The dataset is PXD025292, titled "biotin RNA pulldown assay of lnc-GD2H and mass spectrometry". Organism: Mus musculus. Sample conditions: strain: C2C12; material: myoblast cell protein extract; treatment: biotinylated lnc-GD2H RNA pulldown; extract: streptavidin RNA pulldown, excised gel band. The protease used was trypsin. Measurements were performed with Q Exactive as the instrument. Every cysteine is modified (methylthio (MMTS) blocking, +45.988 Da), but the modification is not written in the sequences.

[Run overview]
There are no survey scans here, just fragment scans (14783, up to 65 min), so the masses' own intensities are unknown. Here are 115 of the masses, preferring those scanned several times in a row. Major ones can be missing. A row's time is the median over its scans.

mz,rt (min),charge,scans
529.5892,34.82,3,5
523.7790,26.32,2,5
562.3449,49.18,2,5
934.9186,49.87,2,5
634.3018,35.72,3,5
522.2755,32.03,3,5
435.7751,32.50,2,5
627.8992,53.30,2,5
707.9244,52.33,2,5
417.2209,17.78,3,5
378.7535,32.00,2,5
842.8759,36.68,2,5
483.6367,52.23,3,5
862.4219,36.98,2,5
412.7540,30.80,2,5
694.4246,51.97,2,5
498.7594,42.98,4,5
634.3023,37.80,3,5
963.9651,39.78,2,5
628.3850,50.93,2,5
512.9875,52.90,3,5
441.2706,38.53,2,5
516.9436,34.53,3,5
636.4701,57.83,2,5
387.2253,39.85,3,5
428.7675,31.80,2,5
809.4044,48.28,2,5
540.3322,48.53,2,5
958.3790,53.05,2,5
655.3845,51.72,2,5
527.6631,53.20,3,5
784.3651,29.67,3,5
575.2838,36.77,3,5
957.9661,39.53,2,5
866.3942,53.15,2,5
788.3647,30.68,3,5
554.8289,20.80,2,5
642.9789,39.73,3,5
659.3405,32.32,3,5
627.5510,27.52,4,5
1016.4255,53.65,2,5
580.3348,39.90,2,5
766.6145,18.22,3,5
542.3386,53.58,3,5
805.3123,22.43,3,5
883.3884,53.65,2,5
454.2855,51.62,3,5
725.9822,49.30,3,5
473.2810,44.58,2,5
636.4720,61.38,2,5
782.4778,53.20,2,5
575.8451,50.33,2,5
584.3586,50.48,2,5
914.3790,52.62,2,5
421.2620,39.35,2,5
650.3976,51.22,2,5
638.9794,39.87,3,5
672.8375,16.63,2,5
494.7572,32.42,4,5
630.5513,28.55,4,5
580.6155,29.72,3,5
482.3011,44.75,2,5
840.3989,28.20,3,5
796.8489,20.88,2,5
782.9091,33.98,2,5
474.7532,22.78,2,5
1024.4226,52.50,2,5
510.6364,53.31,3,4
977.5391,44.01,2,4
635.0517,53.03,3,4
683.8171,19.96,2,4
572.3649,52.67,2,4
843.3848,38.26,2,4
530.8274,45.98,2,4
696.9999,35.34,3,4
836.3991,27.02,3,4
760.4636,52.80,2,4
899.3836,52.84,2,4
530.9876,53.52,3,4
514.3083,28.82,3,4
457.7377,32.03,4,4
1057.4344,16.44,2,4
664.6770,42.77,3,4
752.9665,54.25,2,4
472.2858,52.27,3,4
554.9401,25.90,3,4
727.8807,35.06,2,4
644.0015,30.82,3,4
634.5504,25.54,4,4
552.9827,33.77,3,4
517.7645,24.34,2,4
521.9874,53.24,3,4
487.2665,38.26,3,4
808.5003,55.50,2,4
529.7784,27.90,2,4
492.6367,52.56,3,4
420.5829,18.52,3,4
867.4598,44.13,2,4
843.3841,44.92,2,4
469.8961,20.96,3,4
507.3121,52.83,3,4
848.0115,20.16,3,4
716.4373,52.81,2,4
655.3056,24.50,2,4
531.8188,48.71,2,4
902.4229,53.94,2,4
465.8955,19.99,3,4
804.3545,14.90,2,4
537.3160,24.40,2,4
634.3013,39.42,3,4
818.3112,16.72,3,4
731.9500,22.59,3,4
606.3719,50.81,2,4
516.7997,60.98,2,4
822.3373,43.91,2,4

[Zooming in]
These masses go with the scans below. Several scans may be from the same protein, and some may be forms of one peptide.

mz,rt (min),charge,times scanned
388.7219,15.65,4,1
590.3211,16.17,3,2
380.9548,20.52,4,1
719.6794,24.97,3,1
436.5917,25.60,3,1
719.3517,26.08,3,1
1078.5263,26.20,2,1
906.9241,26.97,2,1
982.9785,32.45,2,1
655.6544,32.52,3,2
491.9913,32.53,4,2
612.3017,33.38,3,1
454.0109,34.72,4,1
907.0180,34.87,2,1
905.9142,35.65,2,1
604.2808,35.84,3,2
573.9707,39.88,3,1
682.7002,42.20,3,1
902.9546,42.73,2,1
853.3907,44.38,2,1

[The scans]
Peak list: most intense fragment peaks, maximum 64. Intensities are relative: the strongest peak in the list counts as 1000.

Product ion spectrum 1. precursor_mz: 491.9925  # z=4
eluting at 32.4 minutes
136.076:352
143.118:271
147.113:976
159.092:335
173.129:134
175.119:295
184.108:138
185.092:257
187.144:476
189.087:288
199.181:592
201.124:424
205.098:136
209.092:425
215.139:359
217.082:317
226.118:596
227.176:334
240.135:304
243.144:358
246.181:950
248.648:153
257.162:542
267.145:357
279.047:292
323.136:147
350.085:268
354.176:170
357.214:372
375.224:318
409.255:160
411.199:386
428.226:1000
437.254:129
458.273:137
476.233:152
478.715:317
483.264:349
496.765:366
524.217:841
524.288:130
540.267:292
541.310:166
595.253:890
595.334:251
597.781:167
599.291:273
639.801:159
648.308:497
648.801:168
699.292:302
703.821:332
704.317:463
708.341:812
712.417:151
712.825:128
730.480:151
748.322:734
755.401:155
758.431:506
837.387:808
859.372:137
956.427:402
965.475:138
Call: NKQGLETDNKELACEVK
Confidence: 0.99
Source protein: Myosin-10 (Myh10, Q61879)
Matched peaks:
- y1, 147.113
- y2, 246.181
- y3, 375.224
- y4, 524.217
- y5, 595.253
- y6, 708.341
- y7, 837.387
- y8, 965.475
- y9^2, 540.267
- y10^2, 597.781
- y11^2, 648.308
- y12^2, 712.825
- b2, 243.144
- b4, 428.226
- b5, 541.310
- y3-18, 357.214
- y12-18^2, 703.821
- y12-17^2, 704.317
- b2-17, 226.118
- b3-17, 354.176
- b4-17, 411.199
- b5-17, 524.288
- internal TD-28, 189.087
- internal TD, 217.082
- internal KQ, 257.162
- internal CE, 279.047
- internal ACE, 350.085

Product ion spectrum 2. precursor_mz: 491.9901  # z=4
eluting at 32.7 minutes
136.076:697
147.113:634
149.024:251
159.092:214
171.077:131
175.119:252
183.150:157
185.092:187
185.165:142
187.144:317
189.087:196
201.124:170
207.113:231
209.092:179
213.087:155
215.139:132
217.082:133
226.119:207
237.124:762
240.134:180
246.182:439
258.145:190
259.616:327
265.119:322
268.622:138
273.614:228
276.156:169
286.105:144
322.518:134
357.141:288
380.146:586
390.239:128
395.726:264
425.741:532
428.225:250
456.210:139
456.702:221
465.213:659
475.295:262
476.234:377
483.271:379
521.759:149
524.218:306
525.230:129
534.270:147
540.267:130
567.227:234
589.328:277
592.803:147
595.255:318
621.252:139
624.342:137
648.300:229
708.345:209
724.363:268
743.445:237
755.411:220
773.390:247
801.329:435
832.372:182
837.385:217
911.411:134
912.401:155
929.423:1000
The same precursor as scan 1 and at about the same time. Shared peaks include scan 1's y1, y2, y4, y5, y6, y7, y9^2 and y11^2.
Call: NKQGLETDNKELACEVK
Confidence: 0.99
Source protein: Myosin-10 (Myh10, Q61879)
Matched peaks:
- y1, 147.113
- y2, 246.182
- y4, 524.218
- y5, 595.255
- y6, 708.345
- y7, 837.385
- y9^2, 540.267
- y11^2, 648.300
- b4, 428.225
- b2-17, 226.119

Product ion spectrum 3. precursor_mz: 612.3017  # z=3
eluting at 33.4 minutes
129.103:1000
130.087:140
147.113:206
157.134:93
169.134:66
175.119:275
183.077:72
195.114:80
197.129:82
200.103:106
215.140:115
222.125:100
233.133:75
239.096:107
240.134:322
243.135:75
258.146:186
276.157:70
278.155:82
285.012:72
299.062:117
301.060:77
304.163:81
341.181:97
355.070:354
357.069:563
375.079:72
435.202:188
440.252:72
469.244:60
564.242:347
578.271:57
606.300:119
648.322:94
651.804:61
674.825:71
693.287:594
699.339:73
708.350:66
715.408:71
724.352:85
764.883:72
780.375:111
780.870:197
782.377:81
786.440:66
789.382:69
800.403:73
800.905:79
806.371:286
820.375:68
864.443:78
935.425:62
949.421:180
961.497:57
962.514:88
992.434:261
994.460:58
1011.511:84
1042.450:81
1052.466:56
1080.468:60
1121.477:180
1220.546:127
Call: EKQTKVEGELEEMER
Confidence: 0.99
Source protein: Myosin-10 (Myh10, Q61879)
Matched peaks:
- y1, 175.119
- y2, 304.163
- y3, 435.202
- y4, 564.242
- y5, 693.287
- y6, 806.371
- y8, 992.434
- y9, 1121.477
- y10, 1220.546
- y11^2, 674.825
- y13^2, 789.382
- b2, 258.146
- y13-18^2, 780.375
- y13-17^2, 780.870
- b2-18, 240.134
- b4-18, 469.244
- b9-18, 1011.511
- prec-18^3, 606.300

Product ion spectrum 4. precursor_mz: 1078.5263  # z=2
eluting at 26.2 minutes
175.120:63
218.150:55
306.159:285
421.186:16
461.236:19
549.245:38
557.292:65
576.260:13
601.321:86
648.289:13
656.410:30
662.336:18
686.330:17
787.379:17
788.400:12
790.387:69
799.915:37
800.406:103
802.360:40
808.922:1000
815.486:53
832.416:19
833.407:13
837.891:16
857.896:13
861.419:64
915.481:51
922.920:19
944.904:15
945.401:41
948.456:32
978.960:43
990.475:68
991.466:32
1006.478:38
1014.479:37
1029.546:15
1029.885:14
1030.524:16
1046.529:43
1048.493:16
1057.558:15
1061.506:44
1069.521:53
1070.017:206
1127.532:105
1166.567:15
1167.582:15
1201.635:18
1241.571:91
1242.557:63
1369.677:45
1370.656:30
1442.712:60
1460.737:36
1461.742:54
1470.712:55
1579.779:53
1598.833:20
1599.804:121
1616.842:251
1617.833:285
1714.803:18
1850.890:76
Call: KALEDETKNHEAQIQDMR
Confidence: 0.99
Source protein: Myosin-10 (Myh10, Q61879)
Matched peaks:
- y1, 175.120
- y2, 306.159
- y3, 421.186
- y4, 549.245
- y5, 662.336
- y6, 790.387
- y7, 861.419
- y8, 990.475
- y9, 1127.532
- y10, 1241.571
- y11, 1369.677
- y12, 1470.712
- y14, 1714.803
- y14^2, 857.896
- y16^2, 978.960
- y17^2, 1014.479
- b5, 557.292
- b6, 686.330
- b7, 787.379
- b8, 915.481
- b10, 1166.567
- b16, 1850.890
- b17^2, 991.466
- prec-18^2, 1069.521
- prec-17^2, 1070.017

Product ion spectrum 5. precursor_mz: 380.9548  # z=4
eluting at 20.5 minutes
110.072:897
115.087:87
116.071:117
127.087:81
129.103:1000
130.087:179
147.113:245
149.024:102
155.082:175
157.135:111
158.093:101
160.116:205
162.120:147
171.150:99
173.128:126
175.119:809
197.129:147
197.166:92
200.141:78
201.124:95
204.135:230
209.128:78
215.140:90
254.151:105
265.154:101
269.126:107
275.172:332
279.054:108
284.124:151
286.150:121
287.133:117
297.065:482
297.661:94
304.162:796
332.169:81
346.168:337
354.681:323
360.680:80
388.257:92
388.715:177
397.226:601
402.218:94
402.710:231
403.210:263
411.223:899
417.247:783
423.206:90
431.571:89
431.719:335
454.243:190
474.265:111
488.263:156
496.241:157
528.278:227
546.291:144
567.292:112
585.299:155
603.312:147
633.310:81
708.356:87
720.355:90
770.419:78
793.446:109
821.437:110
Call: GRKDHNIPGELER
Confidence: 0.99
Source protein: Myosin-10 (Myh10, Q61879)
Matched peaks:
- y1, 175.119
- y2, 304.162
- y3, 417.247
- y3^2, 209.128
- y4, 546.291
- y5, 603.312
- b5^2, 297.661
- b6, 708.356
- b6^2, 354.681
- b7, 821.437
- b7^2, 411.223
- b9^2, 488.263
- y1-17, 158.093
- y2-18, 286.150
- y2-17, 287.133
- y4-18, 528.278
- y5-18, 585.299
- b6-17^2, 346.168
- b7-18^2, 402.218
- b7-17^2, 402.710
- a7, 793.446
- internal PG-28, 127.087
- internal PG, 155.082
- internal PGE, 284.124
- immonium H, 110.072

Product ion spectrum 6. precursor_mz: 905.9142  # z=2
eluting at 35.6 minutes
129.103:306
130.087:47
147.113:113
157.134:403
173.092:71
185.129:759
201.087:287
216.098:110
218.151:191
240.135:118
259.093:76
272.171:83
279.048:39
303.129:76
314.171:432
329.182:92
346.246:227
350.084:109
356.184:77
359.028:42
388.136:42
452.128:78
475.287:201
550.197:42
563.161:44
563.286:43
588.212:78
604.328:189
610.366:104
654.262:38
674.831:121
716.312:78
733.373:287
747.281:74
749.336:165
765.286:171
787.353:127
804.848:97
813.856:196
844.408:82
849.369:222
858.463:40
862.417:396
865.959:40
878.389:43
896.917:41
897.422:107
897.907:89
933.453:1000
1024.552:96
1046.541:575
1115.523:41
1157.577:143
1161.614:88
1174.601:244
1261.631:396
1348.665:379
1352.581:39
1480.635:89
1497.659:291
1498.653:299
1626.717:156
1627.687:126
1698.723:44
Call: IAECSSQLAEEEEKAK
Confidence: 0.99
Source protein: Myosin-10 (Myh10, Q61879)
Matched peaks:
- y1, 147.113
- y2, 218.151
- y3, 346.246
- y4, 475.287
- y5, 604.328
- y6, 733.373
- y7, 862.417
- y8, 933.453
- y9, 1046.541
- y10, 1174.601
- y11, 1261.631
- y12, 1348.665
- y12^2, 674.831
- y13, 1497.659
- y13^2, 749.336
- y14, 1626.717
- y14^2, 813.856
- y15^2, 849.369
- b2, 185.129
- b3, 314.171
- b5, 550.197
- b7, 765.286
- y1-18, 129.103
- y1-17, 130.087
- y7-18, 844.408
- y10-17, 1157.577
- y13-17, 1480.635
- y14-18^2, 804.848
- b7-18, 747.281
- a2, 157.134
- prec-18^2, 896.917
- internal AE-28, 173.092
- internal AE, 201.087
- internal SQ, 216.098
- internal EE, 259.093
- internal EC, 279.048
- internal SSQ, 303.129
- internal SQL, 329.182
- internal AEC, 350.084
- internal EEE, 388.136
- internal CSSQ, 452.128
- y13 iso1, 1498.653

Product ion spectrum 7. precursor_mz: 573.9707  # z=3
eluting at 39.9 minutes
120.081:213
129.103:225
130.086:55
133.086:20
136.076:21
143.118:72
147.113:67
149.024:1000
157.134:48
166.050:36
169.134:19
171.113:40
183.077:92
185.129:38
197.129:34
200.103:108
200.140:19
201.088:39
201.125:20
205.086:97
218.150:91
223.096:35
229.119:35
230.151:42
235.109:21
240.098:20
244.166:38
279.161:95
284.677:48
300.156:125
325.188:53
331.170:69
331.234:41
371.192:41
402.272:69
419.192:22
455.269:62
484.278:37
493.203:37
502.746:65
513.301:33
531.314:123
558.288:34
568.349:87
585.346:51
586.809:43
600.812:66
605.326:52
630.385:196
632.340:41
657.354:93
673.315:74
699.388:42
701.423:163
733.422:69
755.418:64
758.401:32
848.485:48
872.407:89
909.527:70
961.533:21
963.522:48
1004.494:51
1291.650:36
Call: AQTKEQADFAVEALAK
Confidence: 0.99
Source protein: Myosin-10 (Myh10, Q61879)
Matched peaks:
- y1, 147.113
- y2, 218.150
- y3, 331.234
- y4, 402.272
- y5, 531.314
- y6, 630.385
- y7, 701.423
- y8, 848.485
- y9, 963.522
- y12, 1291.650
- b2, 200.103
- b5, 558.288
- b8, 872.407
- y1-18, 129.103
- y1-17, 130.086
- y2-18, 200.140
- y2-17, 201.125
- y5-18, 513.301
- b2-17, 183.077
- internal AVE, 300.156
- internal AVEA, 371.192
- immonium F, 120.081

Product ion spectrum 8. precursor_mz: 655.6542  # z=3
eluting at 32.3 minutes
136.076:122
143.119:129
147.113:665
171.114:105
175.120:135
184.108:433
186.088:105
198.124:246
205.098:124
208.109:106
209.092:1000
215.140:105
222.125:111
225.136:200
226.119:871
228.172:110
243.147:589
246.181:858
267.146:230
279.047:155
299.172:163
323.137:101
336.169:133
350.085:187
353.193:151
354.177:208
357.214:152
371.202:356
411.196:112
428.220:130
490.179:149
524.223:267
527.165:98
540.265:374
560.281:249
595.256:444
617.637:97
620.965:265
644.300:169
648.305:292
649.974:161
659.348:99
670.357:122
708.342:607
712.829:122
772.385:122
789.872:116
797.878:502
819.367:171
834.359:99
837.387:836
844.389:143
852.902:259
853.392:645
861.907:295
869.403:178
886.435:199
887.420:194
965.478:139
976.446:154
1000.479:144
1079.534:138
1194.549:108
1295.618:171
Same neutral mass as scan 1, in a different charge state and at about the same time. Shared peaks include that scan's y4, y5, y6, y7, y8, y9^2, y11^2 and y12^2.
Call: NKQGLETDNKELACEVK
Confidence: 0.99
Source protein: Myosin-10 (Myh10, Q61879)
Matched peaks:
- y1, 147.113
- y2, 246.181
- y4, 524.223
- y5, 595.256
- y6, 708.342
- y7, 837.387
- y8, 965.478
- y9, 1079.534
- y9^2, 540.265
- y10, 1194.549
- y11, 1295.618
- y11^2, 648.305
- y12^2, 712.829
- y14^2, 797.878
- y15^2, 861.907
- y16^3, 617.637
- b2, 243.147
- b3, 371.202
- b4, 428.220
- b6, 670.357
- b8, 886.435
- b9, 1000.479
- y2-18, 228.172
- y3-18, 357.214
- y7-18, 819.367
- y15-18^2, 852.902
- y15-17^2, 853.392
- b2-18, 225.136
- b2-17, 226.119
- b3-18, 353.193
- b3-17, 354.177
- b4-17, 411.196
- b8-17, 869.403
- prec-17^3, 649.974
- internal GL-28, 143.119
- internal GL, 171.114
- internal QG, 186.088
- internal CE, 279.047
- internal QGL, 299.172
- internal ACE, 350.085

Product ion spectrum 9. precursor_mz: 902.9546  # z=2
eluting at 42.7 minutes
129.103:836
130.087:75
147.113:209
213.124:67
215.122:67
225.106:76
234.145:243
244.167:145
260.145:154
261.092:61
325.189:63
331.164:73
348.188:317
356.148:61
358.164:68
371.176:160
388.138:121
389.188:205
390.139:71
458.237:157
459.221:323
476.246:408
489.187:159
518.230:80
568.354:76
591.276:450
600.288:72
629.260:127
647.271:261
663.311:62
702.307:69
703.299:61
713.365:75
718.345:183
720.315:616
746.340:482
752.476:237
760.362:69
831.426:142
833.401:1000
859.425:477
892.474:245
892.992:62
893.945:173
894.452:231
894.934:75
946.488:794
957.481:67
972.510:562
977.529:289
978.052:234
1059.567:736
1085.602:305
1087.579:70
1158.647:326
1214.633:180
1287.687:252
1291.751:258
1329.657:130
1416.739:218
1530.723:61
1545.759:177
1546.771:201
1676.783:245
Call: KMEEEVLLLEDQNSK
Confidence: 0.99
Source protein: Myosin-10 (Myh10, Q61879)
Matched peaks:
- y1, 147.113
- y2, 234.145
- y3, 348.188
- y4, 476.246
- y5, 591.276
- y6, 720.315
- y7, 833.401
- y8, 946.488
- y9, 1059.567
- y10, 1158.647
- y11, 1287.687
- y12, 1416.739
- y13, 1545.759
- y14, 1676.783
- b2, 260.145
- b3, 389.188
- b4, 518.230
- b5, 647.271
- b6, 746.340
- b7, 859.425
- b8, 972.510
- b9, 1085.602
- b10, 1214.633
- b11, 1329.657
- y1-18, 129.103
- y1-17, 130.087
- y3-17, 331.164
- y4-18, 458.237
- y4-17, 459.221
- y6-18, 702.307
- y6-17, 703.299
- b3-18, 371.176
- b5-18, 629.260
- a6, 718.345
- a7, 831.426
- prec-18^2, 893.945
- prec-17^2, 894.452
- internal ME, 261.092
- internal EEV, 358.164
- internal EEE, 388.138
- y13 iso1, 1546.771

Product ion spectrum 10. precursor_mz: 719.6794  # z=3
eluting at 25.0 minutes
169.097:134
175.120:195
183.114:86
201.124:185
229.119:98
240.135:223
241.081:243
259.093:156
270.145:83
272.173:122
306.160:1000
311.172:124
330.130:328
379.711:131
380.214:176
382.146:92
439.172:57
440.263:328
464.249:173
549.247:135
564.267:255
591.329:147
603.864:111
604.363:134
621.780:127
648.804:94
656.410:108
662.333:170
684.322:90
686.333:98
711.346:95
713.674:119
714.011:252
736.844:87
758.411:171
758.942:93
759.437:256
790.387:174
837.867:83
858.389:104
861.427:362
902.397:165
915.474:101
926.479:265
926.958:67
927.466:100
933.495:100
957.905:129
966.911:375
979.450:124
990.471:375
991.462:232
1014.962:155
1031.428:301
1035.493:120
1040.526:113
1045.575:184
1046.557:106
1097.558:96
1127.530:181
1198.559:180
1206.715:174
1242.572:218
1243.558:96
Compared with scan 4, the neutral mass is about 0.98 Da heavier. The peaks in common include scan 4's y1, y2, y4, y5, y6, y7, y8 and y9. Moved by the same mass, divided by the ion's charge: scan 4's y10 to 1242.572, y14^2 to 858.389, y16^2 to 979.450, y17^2 to 1014.962.
Call: KALEDETKN[Deamidated]HEAQIQDMR
Confidence: 0.99
Source protein: Myosin-10 (Myh10, Q61879)
Matched peaks:
- y1, 175.120
- y2, 306.160
- y4, 549.247
- y5, 662.333
- y6, 790.387
- y7, 861.427
- y8, 990.471
- y9, 1127.530
- y9^2, 564.267
- y10, 1242.572
- y10^2, 621.780
- y14^2, 858.389
- y16^2, 979.450
- y17^2, 1014.962
- b6, 686.333
- b8, 915.474
- b11^2, 648.804
- b12^2, 684.322
- b2-17, 183.114
- b5-18^2, 270.145
- prec-18^3, 713.674
- prec-17^3, 714.011

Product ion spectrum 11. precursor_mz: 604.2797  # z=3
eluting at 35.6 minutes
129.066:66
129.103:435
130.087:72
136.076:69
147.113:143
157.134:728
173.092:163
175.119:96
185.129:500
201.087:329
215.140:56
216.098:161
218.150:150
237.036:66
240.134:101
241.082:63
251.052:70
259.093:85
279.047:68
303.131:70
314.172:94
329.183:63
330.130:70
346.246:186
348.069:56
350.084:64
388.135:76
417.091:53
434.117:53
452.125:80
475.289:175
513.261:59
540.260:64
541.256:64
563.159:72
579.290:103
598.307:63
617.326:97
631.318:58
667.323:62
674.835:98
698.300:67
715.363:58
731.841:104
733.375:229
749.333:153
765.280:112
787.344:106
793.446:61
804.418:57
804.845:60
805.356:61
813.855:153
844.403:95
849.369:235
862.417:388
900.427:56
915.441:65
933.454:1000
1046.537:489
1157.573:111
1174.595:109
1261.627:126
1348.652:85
The same neutral mass as scan 6, at another charge and at about the same time. Recurring here: that scan's y9, y10, y11, y12, y12^2, y13^2, y14^2 and y15^2.
Call: IAECSSQLAEEEEKAK
Confidence: 0.99
Source protein: Myosin-10 (Myh10, Q61879)
Matched peaks:
- y1, 147.113
- y2, 218.150
- y3, 346.246
- y4, 475.289
- y6, 733.375
- y7, 862.417
- y8, 933.454
- y9, 1046.537
- y10, 1174.595
- y11, 1261.627
- y11^2, 631.318
- y12, 1348.652
- y12^2, 674.835
- y13^2, 749.333
- y14^2, 813.855
- y15^2, 849.369
- b2, 185.129
- b3, 314.172
- y1-18, 129.103
- y1-17, 130.087
- y6-18, 715.363
- y7-18, 844.403
- y8-18, 915.441
- y10-17, 1157.573
- y10-17^2, 579.290
- y14-18^2, 804.845
- a2, 157.134
- internal AE-28, 173.092
- internal AE, 201.087
- internal SQ, 216.098
- internal CS, 237.036
- internal EE-18, 241.082
- internal EC-28, 251.052
- internal EE, 259.093
- internal EC, 279.047
- internal SSQ, 303.131
- internal SQL, 329.183
- internal AEE, 330.130
- internal AEC, 350.084
- internal EEE, 388.135
- internal CSSQ, 452.125

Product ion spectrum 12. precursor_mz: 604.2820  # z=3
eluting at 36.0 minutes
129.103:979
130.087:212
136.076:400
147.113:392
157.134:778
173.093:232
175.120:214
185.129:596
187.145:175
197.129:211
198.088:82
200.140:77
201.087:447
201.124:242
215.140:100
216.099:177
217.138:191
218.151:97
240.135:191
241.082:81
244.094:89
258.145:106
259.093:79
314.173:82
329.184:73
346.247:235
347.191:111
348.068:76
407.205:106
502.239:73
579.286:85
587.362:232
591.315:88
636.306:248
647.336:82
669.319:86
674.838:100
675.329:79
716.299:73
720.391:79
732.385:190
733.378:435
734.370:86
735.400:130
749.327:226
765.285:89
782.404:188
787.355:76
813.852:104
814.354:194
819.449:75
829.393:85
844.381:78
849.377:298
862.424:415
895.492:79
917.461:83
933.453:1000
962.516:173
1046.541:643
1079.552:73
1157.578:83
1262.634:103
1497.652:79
Same precursor as scan 11 and at about the same time. Shared peaks include scan 11's y6, y7, y8, y9, y12^2, y13^2, y14^2 and y15^2.
Call: IAECSSQLAEEEEKAK
Confidence: 0.99
Source protein: Myosin-10 (Myh10, Q61879)
Matched peaks:
- y1, 147.113
- y2, 218.151
- y3, 346.247
- y6, 733.378
- y7, 862.424
- y8, 933.453
- y9, 1046.541
- y12^2, 674.838
- y13, 1497.652
- y13^2, 749.327
- y14^2, 813.852
- y15^2, 849.377
- b2, 185.129
- b3, 314.173
- b7, 765.285
- y1-18, 129.103
- y1-17, 130.087
- y2-18, 200.140
- y2-17, 201.124
- y10-17, 1157.578
- y10-17^2, 579.286
- a2, 157.134
- internal AE-28, 173.093
- internal SQ-18, 198.088
- internal AE, 201.087
- internal SQ, 216.099
- internal EK-18, 240.135
- internal EE-18, 241.082
- internal EK, 258.145
- internal EE, 259.093
- internal SQL, 329.184
- y14^2 iso1, 814.354

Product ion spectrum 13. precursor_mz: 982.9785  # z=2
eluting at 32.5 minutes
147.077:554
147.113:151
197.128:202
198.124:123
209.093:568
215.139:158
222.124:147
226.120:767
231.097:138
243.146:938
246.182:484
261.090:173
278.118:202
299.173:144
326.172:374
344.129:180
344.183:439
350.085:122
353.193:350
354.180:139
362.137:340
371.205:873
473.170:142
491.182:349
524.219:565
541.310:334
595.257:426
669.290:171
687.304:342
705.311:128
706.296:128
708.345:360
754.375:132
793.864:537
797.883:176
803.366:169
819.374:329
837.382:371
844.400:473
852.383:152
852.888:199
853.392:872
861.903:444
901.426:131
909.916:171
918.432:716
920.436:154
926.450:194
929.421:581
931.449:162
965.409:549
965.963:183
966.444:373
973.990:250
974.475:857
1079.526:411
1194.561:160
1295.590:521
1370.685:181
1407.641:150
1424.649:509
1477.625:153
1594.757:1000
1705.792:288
Same neutral mass as scan 1, in a different charge state and at about the same time. Shared peaks include scan 1's b2, b5, y1, y2, y4, y5, y6 and y7.
Call: NKQGLETDNKELACEVK
Confidence: 0.99
Source protein: Myosin-10 (Myh10, Q61879)
Matched peaks:
- y1, 147.113
- y2, 246.182
- y4, 524.219
- y5, 595.257
- y6, 708.345
- y7, 837.382
- y9, 1079.526
- y10, 1194.561
- y11, 1295.590
- y12, 1424.649
- y14, 1594.757
- y14^2, 797.883
- y15^2, 861.903
- b2, 243.146
- b3, 371.205
- b5, 541.310
- b12, 1370.685
- b16^2, 909.916
- y7-18, 819.374
- y12-17, 1407.641
- y15-17, 1705.792
- y15-18^2, 852.888
- y15-17^2, 853.392
- b2-17, 226.120
- b3-18, 353.193
- b3-17, 354.180
- b7-17, 754.375
- b16-17^2, 901.426
- prec-17^2, 974.475
- internal ET, 231.097
- internal QGL, 299.173
- internal LET-18, 326.172
- internal LET, 344.183
- internal ACE, 350.085

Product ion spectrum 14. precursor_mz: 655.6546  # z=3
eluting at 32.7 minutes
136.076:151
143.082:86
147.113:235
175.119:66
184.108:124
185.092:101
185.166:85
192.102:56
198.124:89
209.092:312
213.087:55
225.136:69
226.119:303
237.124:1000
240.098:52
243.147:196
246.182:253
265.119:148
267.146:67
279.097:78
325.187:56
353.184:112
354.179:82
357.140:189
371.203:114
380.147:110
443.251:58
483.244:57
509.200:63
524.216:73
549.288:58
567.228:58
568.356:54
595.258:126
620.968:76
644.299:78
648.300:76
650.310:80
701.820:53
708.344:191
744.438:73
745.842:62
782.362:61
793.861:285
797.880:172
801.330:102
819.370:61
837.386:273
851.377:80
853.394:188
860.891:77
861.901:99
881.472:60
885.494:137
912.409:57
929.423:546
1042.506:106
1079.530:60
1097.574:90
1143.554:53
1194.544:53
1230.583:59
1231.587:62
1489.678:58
The same neutral mass as scan 13, in a different charge state and at about the same time. Recurring here: that scan's y4, y5, y6, y7, y9, y10, y14^2 and y15^2.
Call: NKQGLETDNKELACEVK
Confidence: 0.99
Source protein: Myosin-10 (Myh10, Q61879)
Matched peaks:
- y1, 147.113
- y2, 246.182
- y4, 524.216
- y5, 595.258
- y6, 708.344
- y7, 837.386
- y8^2, 483.244
- y9, 1079.530
- y10, 1194.544
- y11^2, 648.300
- y14^2, 797.880
- y15^2, 861.901
- b2, 243.147
- b3, 371.203
- y7-18, 819.370
- y15-17^2, 853.394
- b2-18, 225.136
- b2-17, 226.119
- b3-17, 354.179
- b15-18^2, 851.377

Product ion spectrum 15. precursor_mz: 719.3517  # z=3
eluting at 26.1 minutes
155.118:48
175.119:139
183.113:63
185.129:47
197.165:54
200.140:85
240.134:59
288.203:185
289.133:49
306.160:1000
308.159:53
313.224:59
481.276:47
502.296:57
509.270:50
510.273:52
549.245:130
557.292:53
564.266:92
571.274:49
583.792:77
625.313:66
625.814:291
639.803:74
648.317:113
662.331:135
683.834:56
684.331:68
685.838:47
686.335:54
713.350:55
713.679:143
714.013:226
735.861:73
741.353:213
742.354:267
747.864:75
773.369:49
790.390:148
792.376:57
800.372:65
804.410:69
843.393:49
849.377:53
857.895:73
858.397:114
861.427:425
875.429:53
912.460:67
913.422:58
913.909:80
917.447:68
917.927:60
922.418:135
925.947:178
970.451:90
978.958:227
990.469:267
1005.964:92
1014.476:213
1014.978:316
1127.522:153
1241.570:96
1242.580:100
The same neutral mass as scan 4, in a different charge state and at about the same time. Recurring here: scan 4's y6, y7, y8, y9, y10, y14^2, y16^2 and y17^2.
Call: KALEDETKNHEAQIQDMR
Confidence: 0.99
Source protein: Myosin-10 (Myh10, Q61879)
Matched peaks:
- y1, 175.119
- y2, 306.160
- y4, 549.245
- y5, 662.331
- y6, 790.390
- y7, 861.427
- y8, 990.469
- y9, 1127.522
- y9^2, 564.266
- y10, 1241.570
- y12^2, 735.861
- y14^2, 857.895
- y15^2, 922.418
- y16^2, 978.958
- y17^2, 1014.476
- b2, 200.140
- b3, 313.224
- b5, 557.292
- b6, 686.335
- b10^2, 583.792
- b11^2, 648.317
- b12^2, 683.834
- b13^2, 747.864
- b14^2, 804.410
- b16^2, 925.947
- y2-17, 289.133
- y6-17, 773.369
- y14-17^2, 849.377
- y15-17^2, 913.909
- y16-17^2, 970.451
- y17-17^2, 1005.964
- b2-17, 183.113
- b11-17^2, 639.803
- prec-18^3, 713.350
- prec-17^3, 713.679
- internal AL, 185.129
- b12^2 iso1, 684.331
- prec-17^3 iso1, 714.013
- y14^2 iso1, 858.397
- y17^2 iso1, 1014.978
- y10 iso1, 1242.580

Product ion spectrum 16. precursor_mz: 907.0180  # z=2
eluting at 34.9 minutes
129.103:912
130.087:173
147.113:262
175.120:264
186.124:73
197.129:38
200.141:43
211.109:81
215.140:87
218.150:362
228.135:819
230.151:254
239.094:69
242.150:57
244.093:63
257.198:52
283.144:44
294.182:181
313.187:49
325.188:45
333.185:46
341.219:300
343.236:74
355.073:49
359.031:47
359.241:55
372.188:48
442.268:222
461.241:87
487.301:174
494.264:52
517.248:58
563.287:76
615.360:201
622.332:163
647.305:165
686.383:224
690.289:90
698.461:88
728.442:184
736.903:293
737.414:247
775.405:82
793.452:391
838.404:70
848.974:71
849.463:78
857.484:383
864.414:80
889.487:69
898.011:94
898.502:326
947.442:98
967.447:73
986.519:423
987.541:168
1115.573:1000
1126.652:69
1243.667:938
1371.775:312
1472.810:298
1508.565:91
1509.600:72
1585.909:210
Call: VQLTKKEEELQGALAR
Confidence: 0.99
Source protein: Myosin-10 (Myh10, Q61879)
Matched peaks:
- y1, 175.120
- y3, 359.241
- y5, 487.301
- y6, 615.360
- y7, 728.442
- y8, 857.484
- y9, 986.519
- y10, 1115.573
- y11, 1243.667
- y11^2, 622.332
- y12, 1371.775
- y12^2, 686.383
- y13, 1472.810
- y13^2, 736.903
- y14, 1585.909
- y14^2, 793.452
- b2, 228.135
- b3, 341.219
- b4, 442.268
- b6, 698.461
- y15-17^2, 848.974
- b2-17, 211.109
- a2, 200.141
- prec-18^2, 898.011
- prec-17^2, 898.502
- internal LT-18, 197.129
- internal LT, 215.140
- internal TK, 230.151
- internal QL, 242.150
- internal KK, 257.198
- internal GALA, 313.187
- internal LTK, 343.236

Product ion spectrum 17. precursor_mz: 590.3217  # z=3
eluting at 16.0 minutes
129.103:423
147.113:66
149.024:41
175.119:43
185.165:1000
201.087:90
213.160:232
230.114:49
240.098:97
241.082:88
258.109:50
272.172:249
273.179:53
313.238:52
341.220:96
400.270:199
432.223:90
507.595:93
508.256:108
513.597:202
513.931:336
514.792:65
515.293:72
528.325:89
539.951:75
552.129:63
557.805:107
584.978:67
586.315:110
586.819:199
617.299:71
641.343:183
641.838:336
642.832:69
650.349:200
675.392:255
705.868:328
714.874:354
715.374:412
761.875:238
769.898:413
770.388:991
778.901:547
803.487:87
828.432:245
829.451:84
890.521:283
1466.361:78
Call: LVQEQGSHSKFQKPR
Confidence: 0.99
Source protein: Myosin-10 (Myh10, Q61879)
Matched peaks:
- y1, 175.119
- y2, 272.172
- y3, 400.270
- y4, 528.325
- y5, 675.392
- y6, 803.487
- y7, 890.521
- y9^2, 557.805
- y10^2, 586.315
- y11^2, 650.349
- y12^2, 714.874
- y13^2, 778.901
- y14^2, 828.432
- b2, 213.160
- b3, 341.220
- y11-18^2, 641.343
- y11-17^2, 641.838
- y12-18^2, 705.868
- y13-18^2, 769.898
- y13-17^2, 770.388
- a2, 185.165
- internal QE-28, 230.114
- internal QE-18, 240.098
- internal QE, 258.109
- y12^2 iso1, 715.374

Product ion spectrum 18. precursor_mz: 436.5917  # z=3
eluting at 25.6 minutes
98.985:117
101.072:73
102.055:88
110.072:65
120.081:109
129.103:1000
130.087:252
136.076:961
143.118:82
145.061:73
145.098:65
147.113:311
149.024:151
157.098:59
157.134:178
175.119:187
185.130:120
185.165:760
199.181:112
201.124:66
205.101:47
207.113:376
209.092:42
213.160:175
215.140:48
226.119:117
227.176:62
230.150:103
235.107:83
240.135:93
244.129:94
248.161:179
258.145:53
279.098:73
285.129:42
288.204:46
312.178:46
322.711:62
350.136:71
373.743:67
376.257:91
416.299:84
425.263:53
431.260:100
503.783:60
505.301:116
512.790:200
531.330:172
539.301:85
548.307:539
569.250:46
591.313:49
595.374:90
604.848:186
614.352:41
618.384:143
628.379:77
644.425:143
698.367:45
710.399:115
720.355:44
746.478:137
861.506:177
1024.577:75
Call: VLAYDKLEKTK
Confidence: 0.99
Source protein: Myosin-10 (Myh10, Q61879)
Matched peaks:
- y1, 147.113
- y2, 248.161
- y3, 376.257
- y4, 505.301
- y5, 618.384
- y6, 746.478
- y6^2, 373.743
- y7, 861.506
- y7^2, 431.260
- y8, 1024.577
- y8^2, 512.790
- y9^2, 548.307
- y10^2, 604.848
- b2, 213.160
- y1-18, 129.103
- y1-17, 130.087
- y2-18, 230.150
- y8-18^2, 503.783
- y9-18^2, 539.301
- a2, 185.165
- internal LA-28, 157.134
- internal LA, 185.130
- internal AY-28, 207.113
- internal AY, 235.107
- internal EK-18, 240.135
- internal DK, 244.129
- internal EK, 258.145
- internal YD, 279.098
- internal AYD, 350.136
- immonium E, 102.055
- immonium Y, 136.076

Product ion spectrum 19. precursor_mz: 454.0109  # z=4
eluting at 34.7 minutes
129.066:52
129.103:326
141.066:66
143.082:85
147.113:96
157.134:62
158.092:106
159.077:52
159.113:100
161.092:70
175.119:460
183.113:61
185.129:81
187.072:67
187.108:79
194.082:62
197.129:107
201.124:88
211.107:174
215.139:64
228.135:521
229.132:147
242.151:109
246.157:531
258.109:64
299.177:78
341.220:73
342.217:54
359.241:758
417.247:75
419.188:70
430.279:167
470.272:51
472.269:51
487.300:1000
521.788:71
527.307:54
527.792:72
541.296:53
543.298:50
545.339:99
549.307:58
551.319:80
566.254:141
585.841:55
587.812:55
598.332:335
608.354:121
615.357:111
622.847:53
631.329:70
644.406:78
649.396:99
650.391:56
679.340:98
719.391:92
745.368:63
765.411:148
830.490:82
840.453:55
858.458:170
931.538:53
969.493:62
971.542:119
The same neutral mass as scan 16, in a different charge state and at about the same time. The peaks in common include scan 16's b2, b3, y1, y3, y5 and y6.
Call: VQLTKKEEELQGALAR
Confidence: 0.99
Source protein: Myosin-10 (Myh10, Q61879)
Matched peaks:
- y1, 175.119
- y2, 246.157
- y3, 359.241
- y4, 430.279
- y5, 487.300
- y6, 615.357
- b2, 228.135
- b3, 341.220
- b9^2, 543.298
- y1-17, 158.092
- y2-17, 229.132
- y3-17, 342.217
- y5-17, 470.272
- y6-17, 598.332
- y8-17, 840.453
- y9-17, 969.493
- b2-17, 211.107
- b13-17^2, 719.391
- internal GA, 129.066
- internal AL-28, 157.134
- internal AL, 185.129
- internal LT-18, 197.129
- internal LT, 215.139
- internal QL, 242.151

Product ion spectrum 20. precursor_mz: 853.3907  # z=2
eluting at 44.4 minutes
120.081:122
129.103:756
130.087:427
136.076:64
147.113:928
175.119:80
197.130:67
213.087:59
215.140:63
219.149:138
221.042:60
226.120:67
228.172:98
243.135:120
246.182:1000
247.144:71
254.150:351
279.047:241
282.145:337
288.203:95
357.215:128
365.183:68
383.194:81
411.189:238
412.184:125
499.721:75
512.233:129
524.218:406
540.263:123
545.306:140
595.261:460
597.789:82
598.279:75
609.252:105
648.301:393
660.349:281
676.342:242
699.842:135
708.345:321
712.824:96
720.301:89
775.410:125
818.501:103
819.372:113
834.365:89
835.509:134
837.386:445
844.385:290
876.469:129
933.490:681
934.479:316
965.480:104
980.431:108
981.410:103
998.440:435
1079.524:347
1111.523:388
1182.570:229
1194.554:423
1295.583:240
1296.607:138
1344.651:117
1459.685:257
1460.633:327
Relative to scan 2, this peptide measures about 259.16 Da lighter. The peaks in common include that scan's y1, y2, y4, y5, y6, y7, y9^2 and y11^2.
Call: [Gln->pyro-Glu]-QGLETDNKELACEVK
Confidence: 0.99
Source protein: Myosin-10 (Myh10, Q61879)
Matched peaks:
- y1, 147.113
- y2, 246.182
- y4, 524.218
- y5, 595.261
- y6, 708.345
- y7, 837.386
- y8, 965.480
- y9, 1079.524
- y9^2, 540.263
- y10, 1194.554
- y10^2, 597.789
- y11, 1295.583
- y11^2, 648.301
- y12^2, 712.824
- b3, 282.145
- b4, 411.189
- b5, 512.233
- b9, 998.440
- b9^2, 499.721
- b10, 1111.523
- b11, 1182.570
- y1-18, 129.103
- y1-17, 130.087
- y2-18, 228.172
- y3-18, 357.215
- y7-18, 819.372
- b6-18, 609.252
- b9-18, 980.431
- b9-17, 981.410
- a3, 254.150
- a4, 383.194
- prec-18^2, 844.385
- internal LE-28, 215.140
- internal AC, 221.042
- internal LE, 243.135
- internal CE, 279.047

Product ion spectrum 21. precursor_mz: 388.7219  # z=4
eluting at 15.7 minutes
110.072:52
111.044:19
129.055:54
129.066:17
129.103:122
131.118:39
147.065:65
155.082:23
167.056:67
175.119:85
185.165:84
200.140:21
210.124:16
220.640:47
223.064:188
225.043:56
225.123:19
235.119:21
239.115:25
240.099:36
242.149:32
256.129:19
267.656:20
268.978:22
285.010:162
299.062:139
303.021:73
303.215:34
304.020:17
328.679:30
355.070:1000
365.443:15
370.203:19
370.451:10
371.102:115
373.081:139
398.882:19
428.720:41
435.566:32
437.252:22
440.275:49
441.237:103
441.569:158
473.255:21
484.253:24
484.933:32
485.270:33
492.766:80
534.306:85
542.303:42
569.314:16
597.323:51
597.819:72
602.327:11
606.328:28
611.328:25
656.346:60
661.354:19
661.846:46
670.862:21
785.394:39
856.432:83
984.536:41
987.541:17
Call: VLQQVKAESEHKR
Confidence: 0.99
Source protein: Myosin-10 (Myh10, Q61879)
Matched peaks:
- y1, 175.119
- y2, 303.215
- y3, 440.275
- y3^2, 220.640
- y4, 569.314
- y5, 656.346
- y5^2, 328.679
- y6, 785.394
- y7, 856.432
- y7^2, 428.720
- y8, 984.536
- y8^2, 492.766
- y9^2, 542.303
- y10^2, 606.328
- y12^3, 484.933
- y8-17^2, 484.253
- y10-18^2, 597.323
- y10-17^2, 597.819
- y11-18^2, 661.354
- y11-17^2, 661.846
- a2, 185.165
- immonium H, 110.072
- y12^3 iso1, 485.270

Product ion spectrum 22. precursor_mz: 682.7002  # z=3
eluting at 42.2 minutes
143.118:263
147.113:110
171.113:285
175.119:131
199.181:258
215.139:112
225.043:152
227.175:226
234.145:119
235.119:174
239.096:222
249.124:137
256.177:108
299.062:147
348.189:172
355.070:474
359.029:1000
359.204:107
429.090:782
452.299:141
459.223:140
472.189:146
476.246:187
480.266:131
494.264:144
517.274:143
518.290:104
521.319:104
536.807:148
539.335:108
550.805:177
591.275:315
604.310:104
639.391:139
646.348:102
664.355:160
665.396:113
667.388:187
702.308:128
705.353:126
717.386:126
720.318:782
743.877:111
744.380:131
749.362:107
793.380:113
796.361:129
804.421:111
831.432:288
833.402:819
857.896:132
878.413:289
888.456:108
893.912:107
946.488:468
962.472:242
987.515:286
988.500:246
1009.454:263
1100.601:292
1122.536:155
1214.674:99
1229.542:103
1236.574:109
Compared with scan 9, the neutral mass is about 241.18 Da heavier. Recurring here: that scan's y1, y2, y3, y4, y5, y6, y7 and y8. Moved by the same mass: scan 9's b5 to 888.456 (b7 here), b6 to 987.515 (b8 here), b7 to 1100.601 (b9 here).
Call: IKKMEEEVLLLEDQNSK
Confidence: 0.99
Source protein: Myosin-10 (Myh10, Q61879)
Matched peaks:
- y1, 147.113
- y2, 234.145
- y3, 348.189
- y4, 476.246
- y5, 591.275
- y6, 720.318
- y7, 833.402
- y8, 946.488
- b7, 888.456
- b8, 987.515
- b8^2, 494.264
- b9, 1100.601
- b9^2, 550.805
- y4-17, 459.223
- y6-18, 702.308

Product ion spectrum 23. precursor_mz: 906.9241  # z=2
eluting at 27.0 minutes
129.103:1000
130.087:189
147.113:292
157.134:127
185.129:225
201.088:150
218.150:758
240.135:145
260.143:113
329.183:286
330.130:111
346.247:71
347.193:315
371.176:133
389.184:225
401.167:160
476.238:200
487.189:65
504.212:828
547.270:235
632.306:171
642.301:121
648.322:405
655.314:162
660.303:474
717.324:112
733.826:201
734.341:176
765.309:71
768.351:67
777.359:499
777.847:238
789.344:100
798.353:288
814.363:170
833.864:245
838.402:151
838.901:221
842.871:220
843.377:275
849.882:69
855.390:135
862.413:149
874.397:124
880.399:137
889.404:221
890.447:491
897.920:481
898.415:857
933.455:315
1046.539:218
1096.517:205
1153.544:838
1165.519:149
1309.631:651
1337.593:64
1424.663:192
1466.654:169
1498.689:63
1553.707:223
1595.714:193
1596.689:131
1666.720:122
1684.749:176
Call: IAECSSQLAEEEEKAK via the M+2 peak
Confidence: 0.85
Alternative assignments: other, probability 0.15
Source protein: Myosin-10 (Myh10, Q61879)
Matched peaks:
- y1, 147.113
- y2, 218.150
- y3, 346.247
- y7, 862.413
- y8, 933.455
- y9, 1046.539
- b2, 185.129
- y1-18, 129.103
- y1-17, 130.087
- a2, 157.134

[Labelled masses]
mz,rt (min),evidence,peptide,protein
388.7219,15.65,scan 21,VLQQVKAESEHKR,Myh10
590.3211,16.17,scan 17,LVQEQGSHSKFQKPR,Myh10
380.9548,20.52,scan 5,GRKDHNIPGELER,Myh10
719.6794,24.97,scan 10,KALEDETKN[Deamidated]HEAQIQDMR,Myh10
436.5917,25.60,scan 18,VLAYDKLEKTK,Myh10
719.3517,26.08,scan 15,KALEDETKNHEAQIQDMR,Myh10
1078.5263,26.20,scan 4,KALEDETKNHEAQIQDMR,Myh10
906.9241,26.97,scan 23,IAECSSQLAEEEEKAK via the M+2 peak,Myh10
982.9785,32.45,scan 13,NKQGLETDNKELACEVK,Myh10
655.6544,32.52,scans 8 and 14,NKQGLETDNKELACEVK,Myh10
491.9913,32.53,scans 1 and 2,NKQGLETDNKELACEVK,Myh10
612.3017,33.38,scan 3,EKQTKVEGELEEMER,Myh10
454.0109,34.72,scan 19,VQLTKKEEELQGALAR,Myh10
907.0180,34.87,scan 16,VQLTKKEEELQGALAR,Myh10
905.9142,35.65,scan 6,IAECSSQLAEEEEKAK,Myh10
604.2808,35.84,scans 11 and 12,IAECSSQLAEEEEKAK,Myh10
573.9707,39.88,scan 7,AQTKEQADFAVEALAK,Myh10
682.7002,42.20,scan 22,IKKMEEEVLLLEDQNSK,Myh10
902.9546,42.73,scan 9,KMEEEVLLLEDQNSK,Myh10
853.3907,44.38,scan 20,[Gln->pyro-Glu]-QGLETDNKELACEVK,Myh10

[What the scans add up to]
- Scans 1, 2, 3, 4, 5, 6, 7, 8, 9, 10, 11, 12, 13, 14, 15, 16, 17, 18, 19, 20, 21, 22 and 23: 13 peptides of Myosin-10 (Myh10, Q61879). These scans cover residues 204-216, 411-426, 553-567, 866-880, 980-996, 1008-1023, 1083-1098, 1181-1198, 1225-1254 and 1412-1422 of its 1976 residues.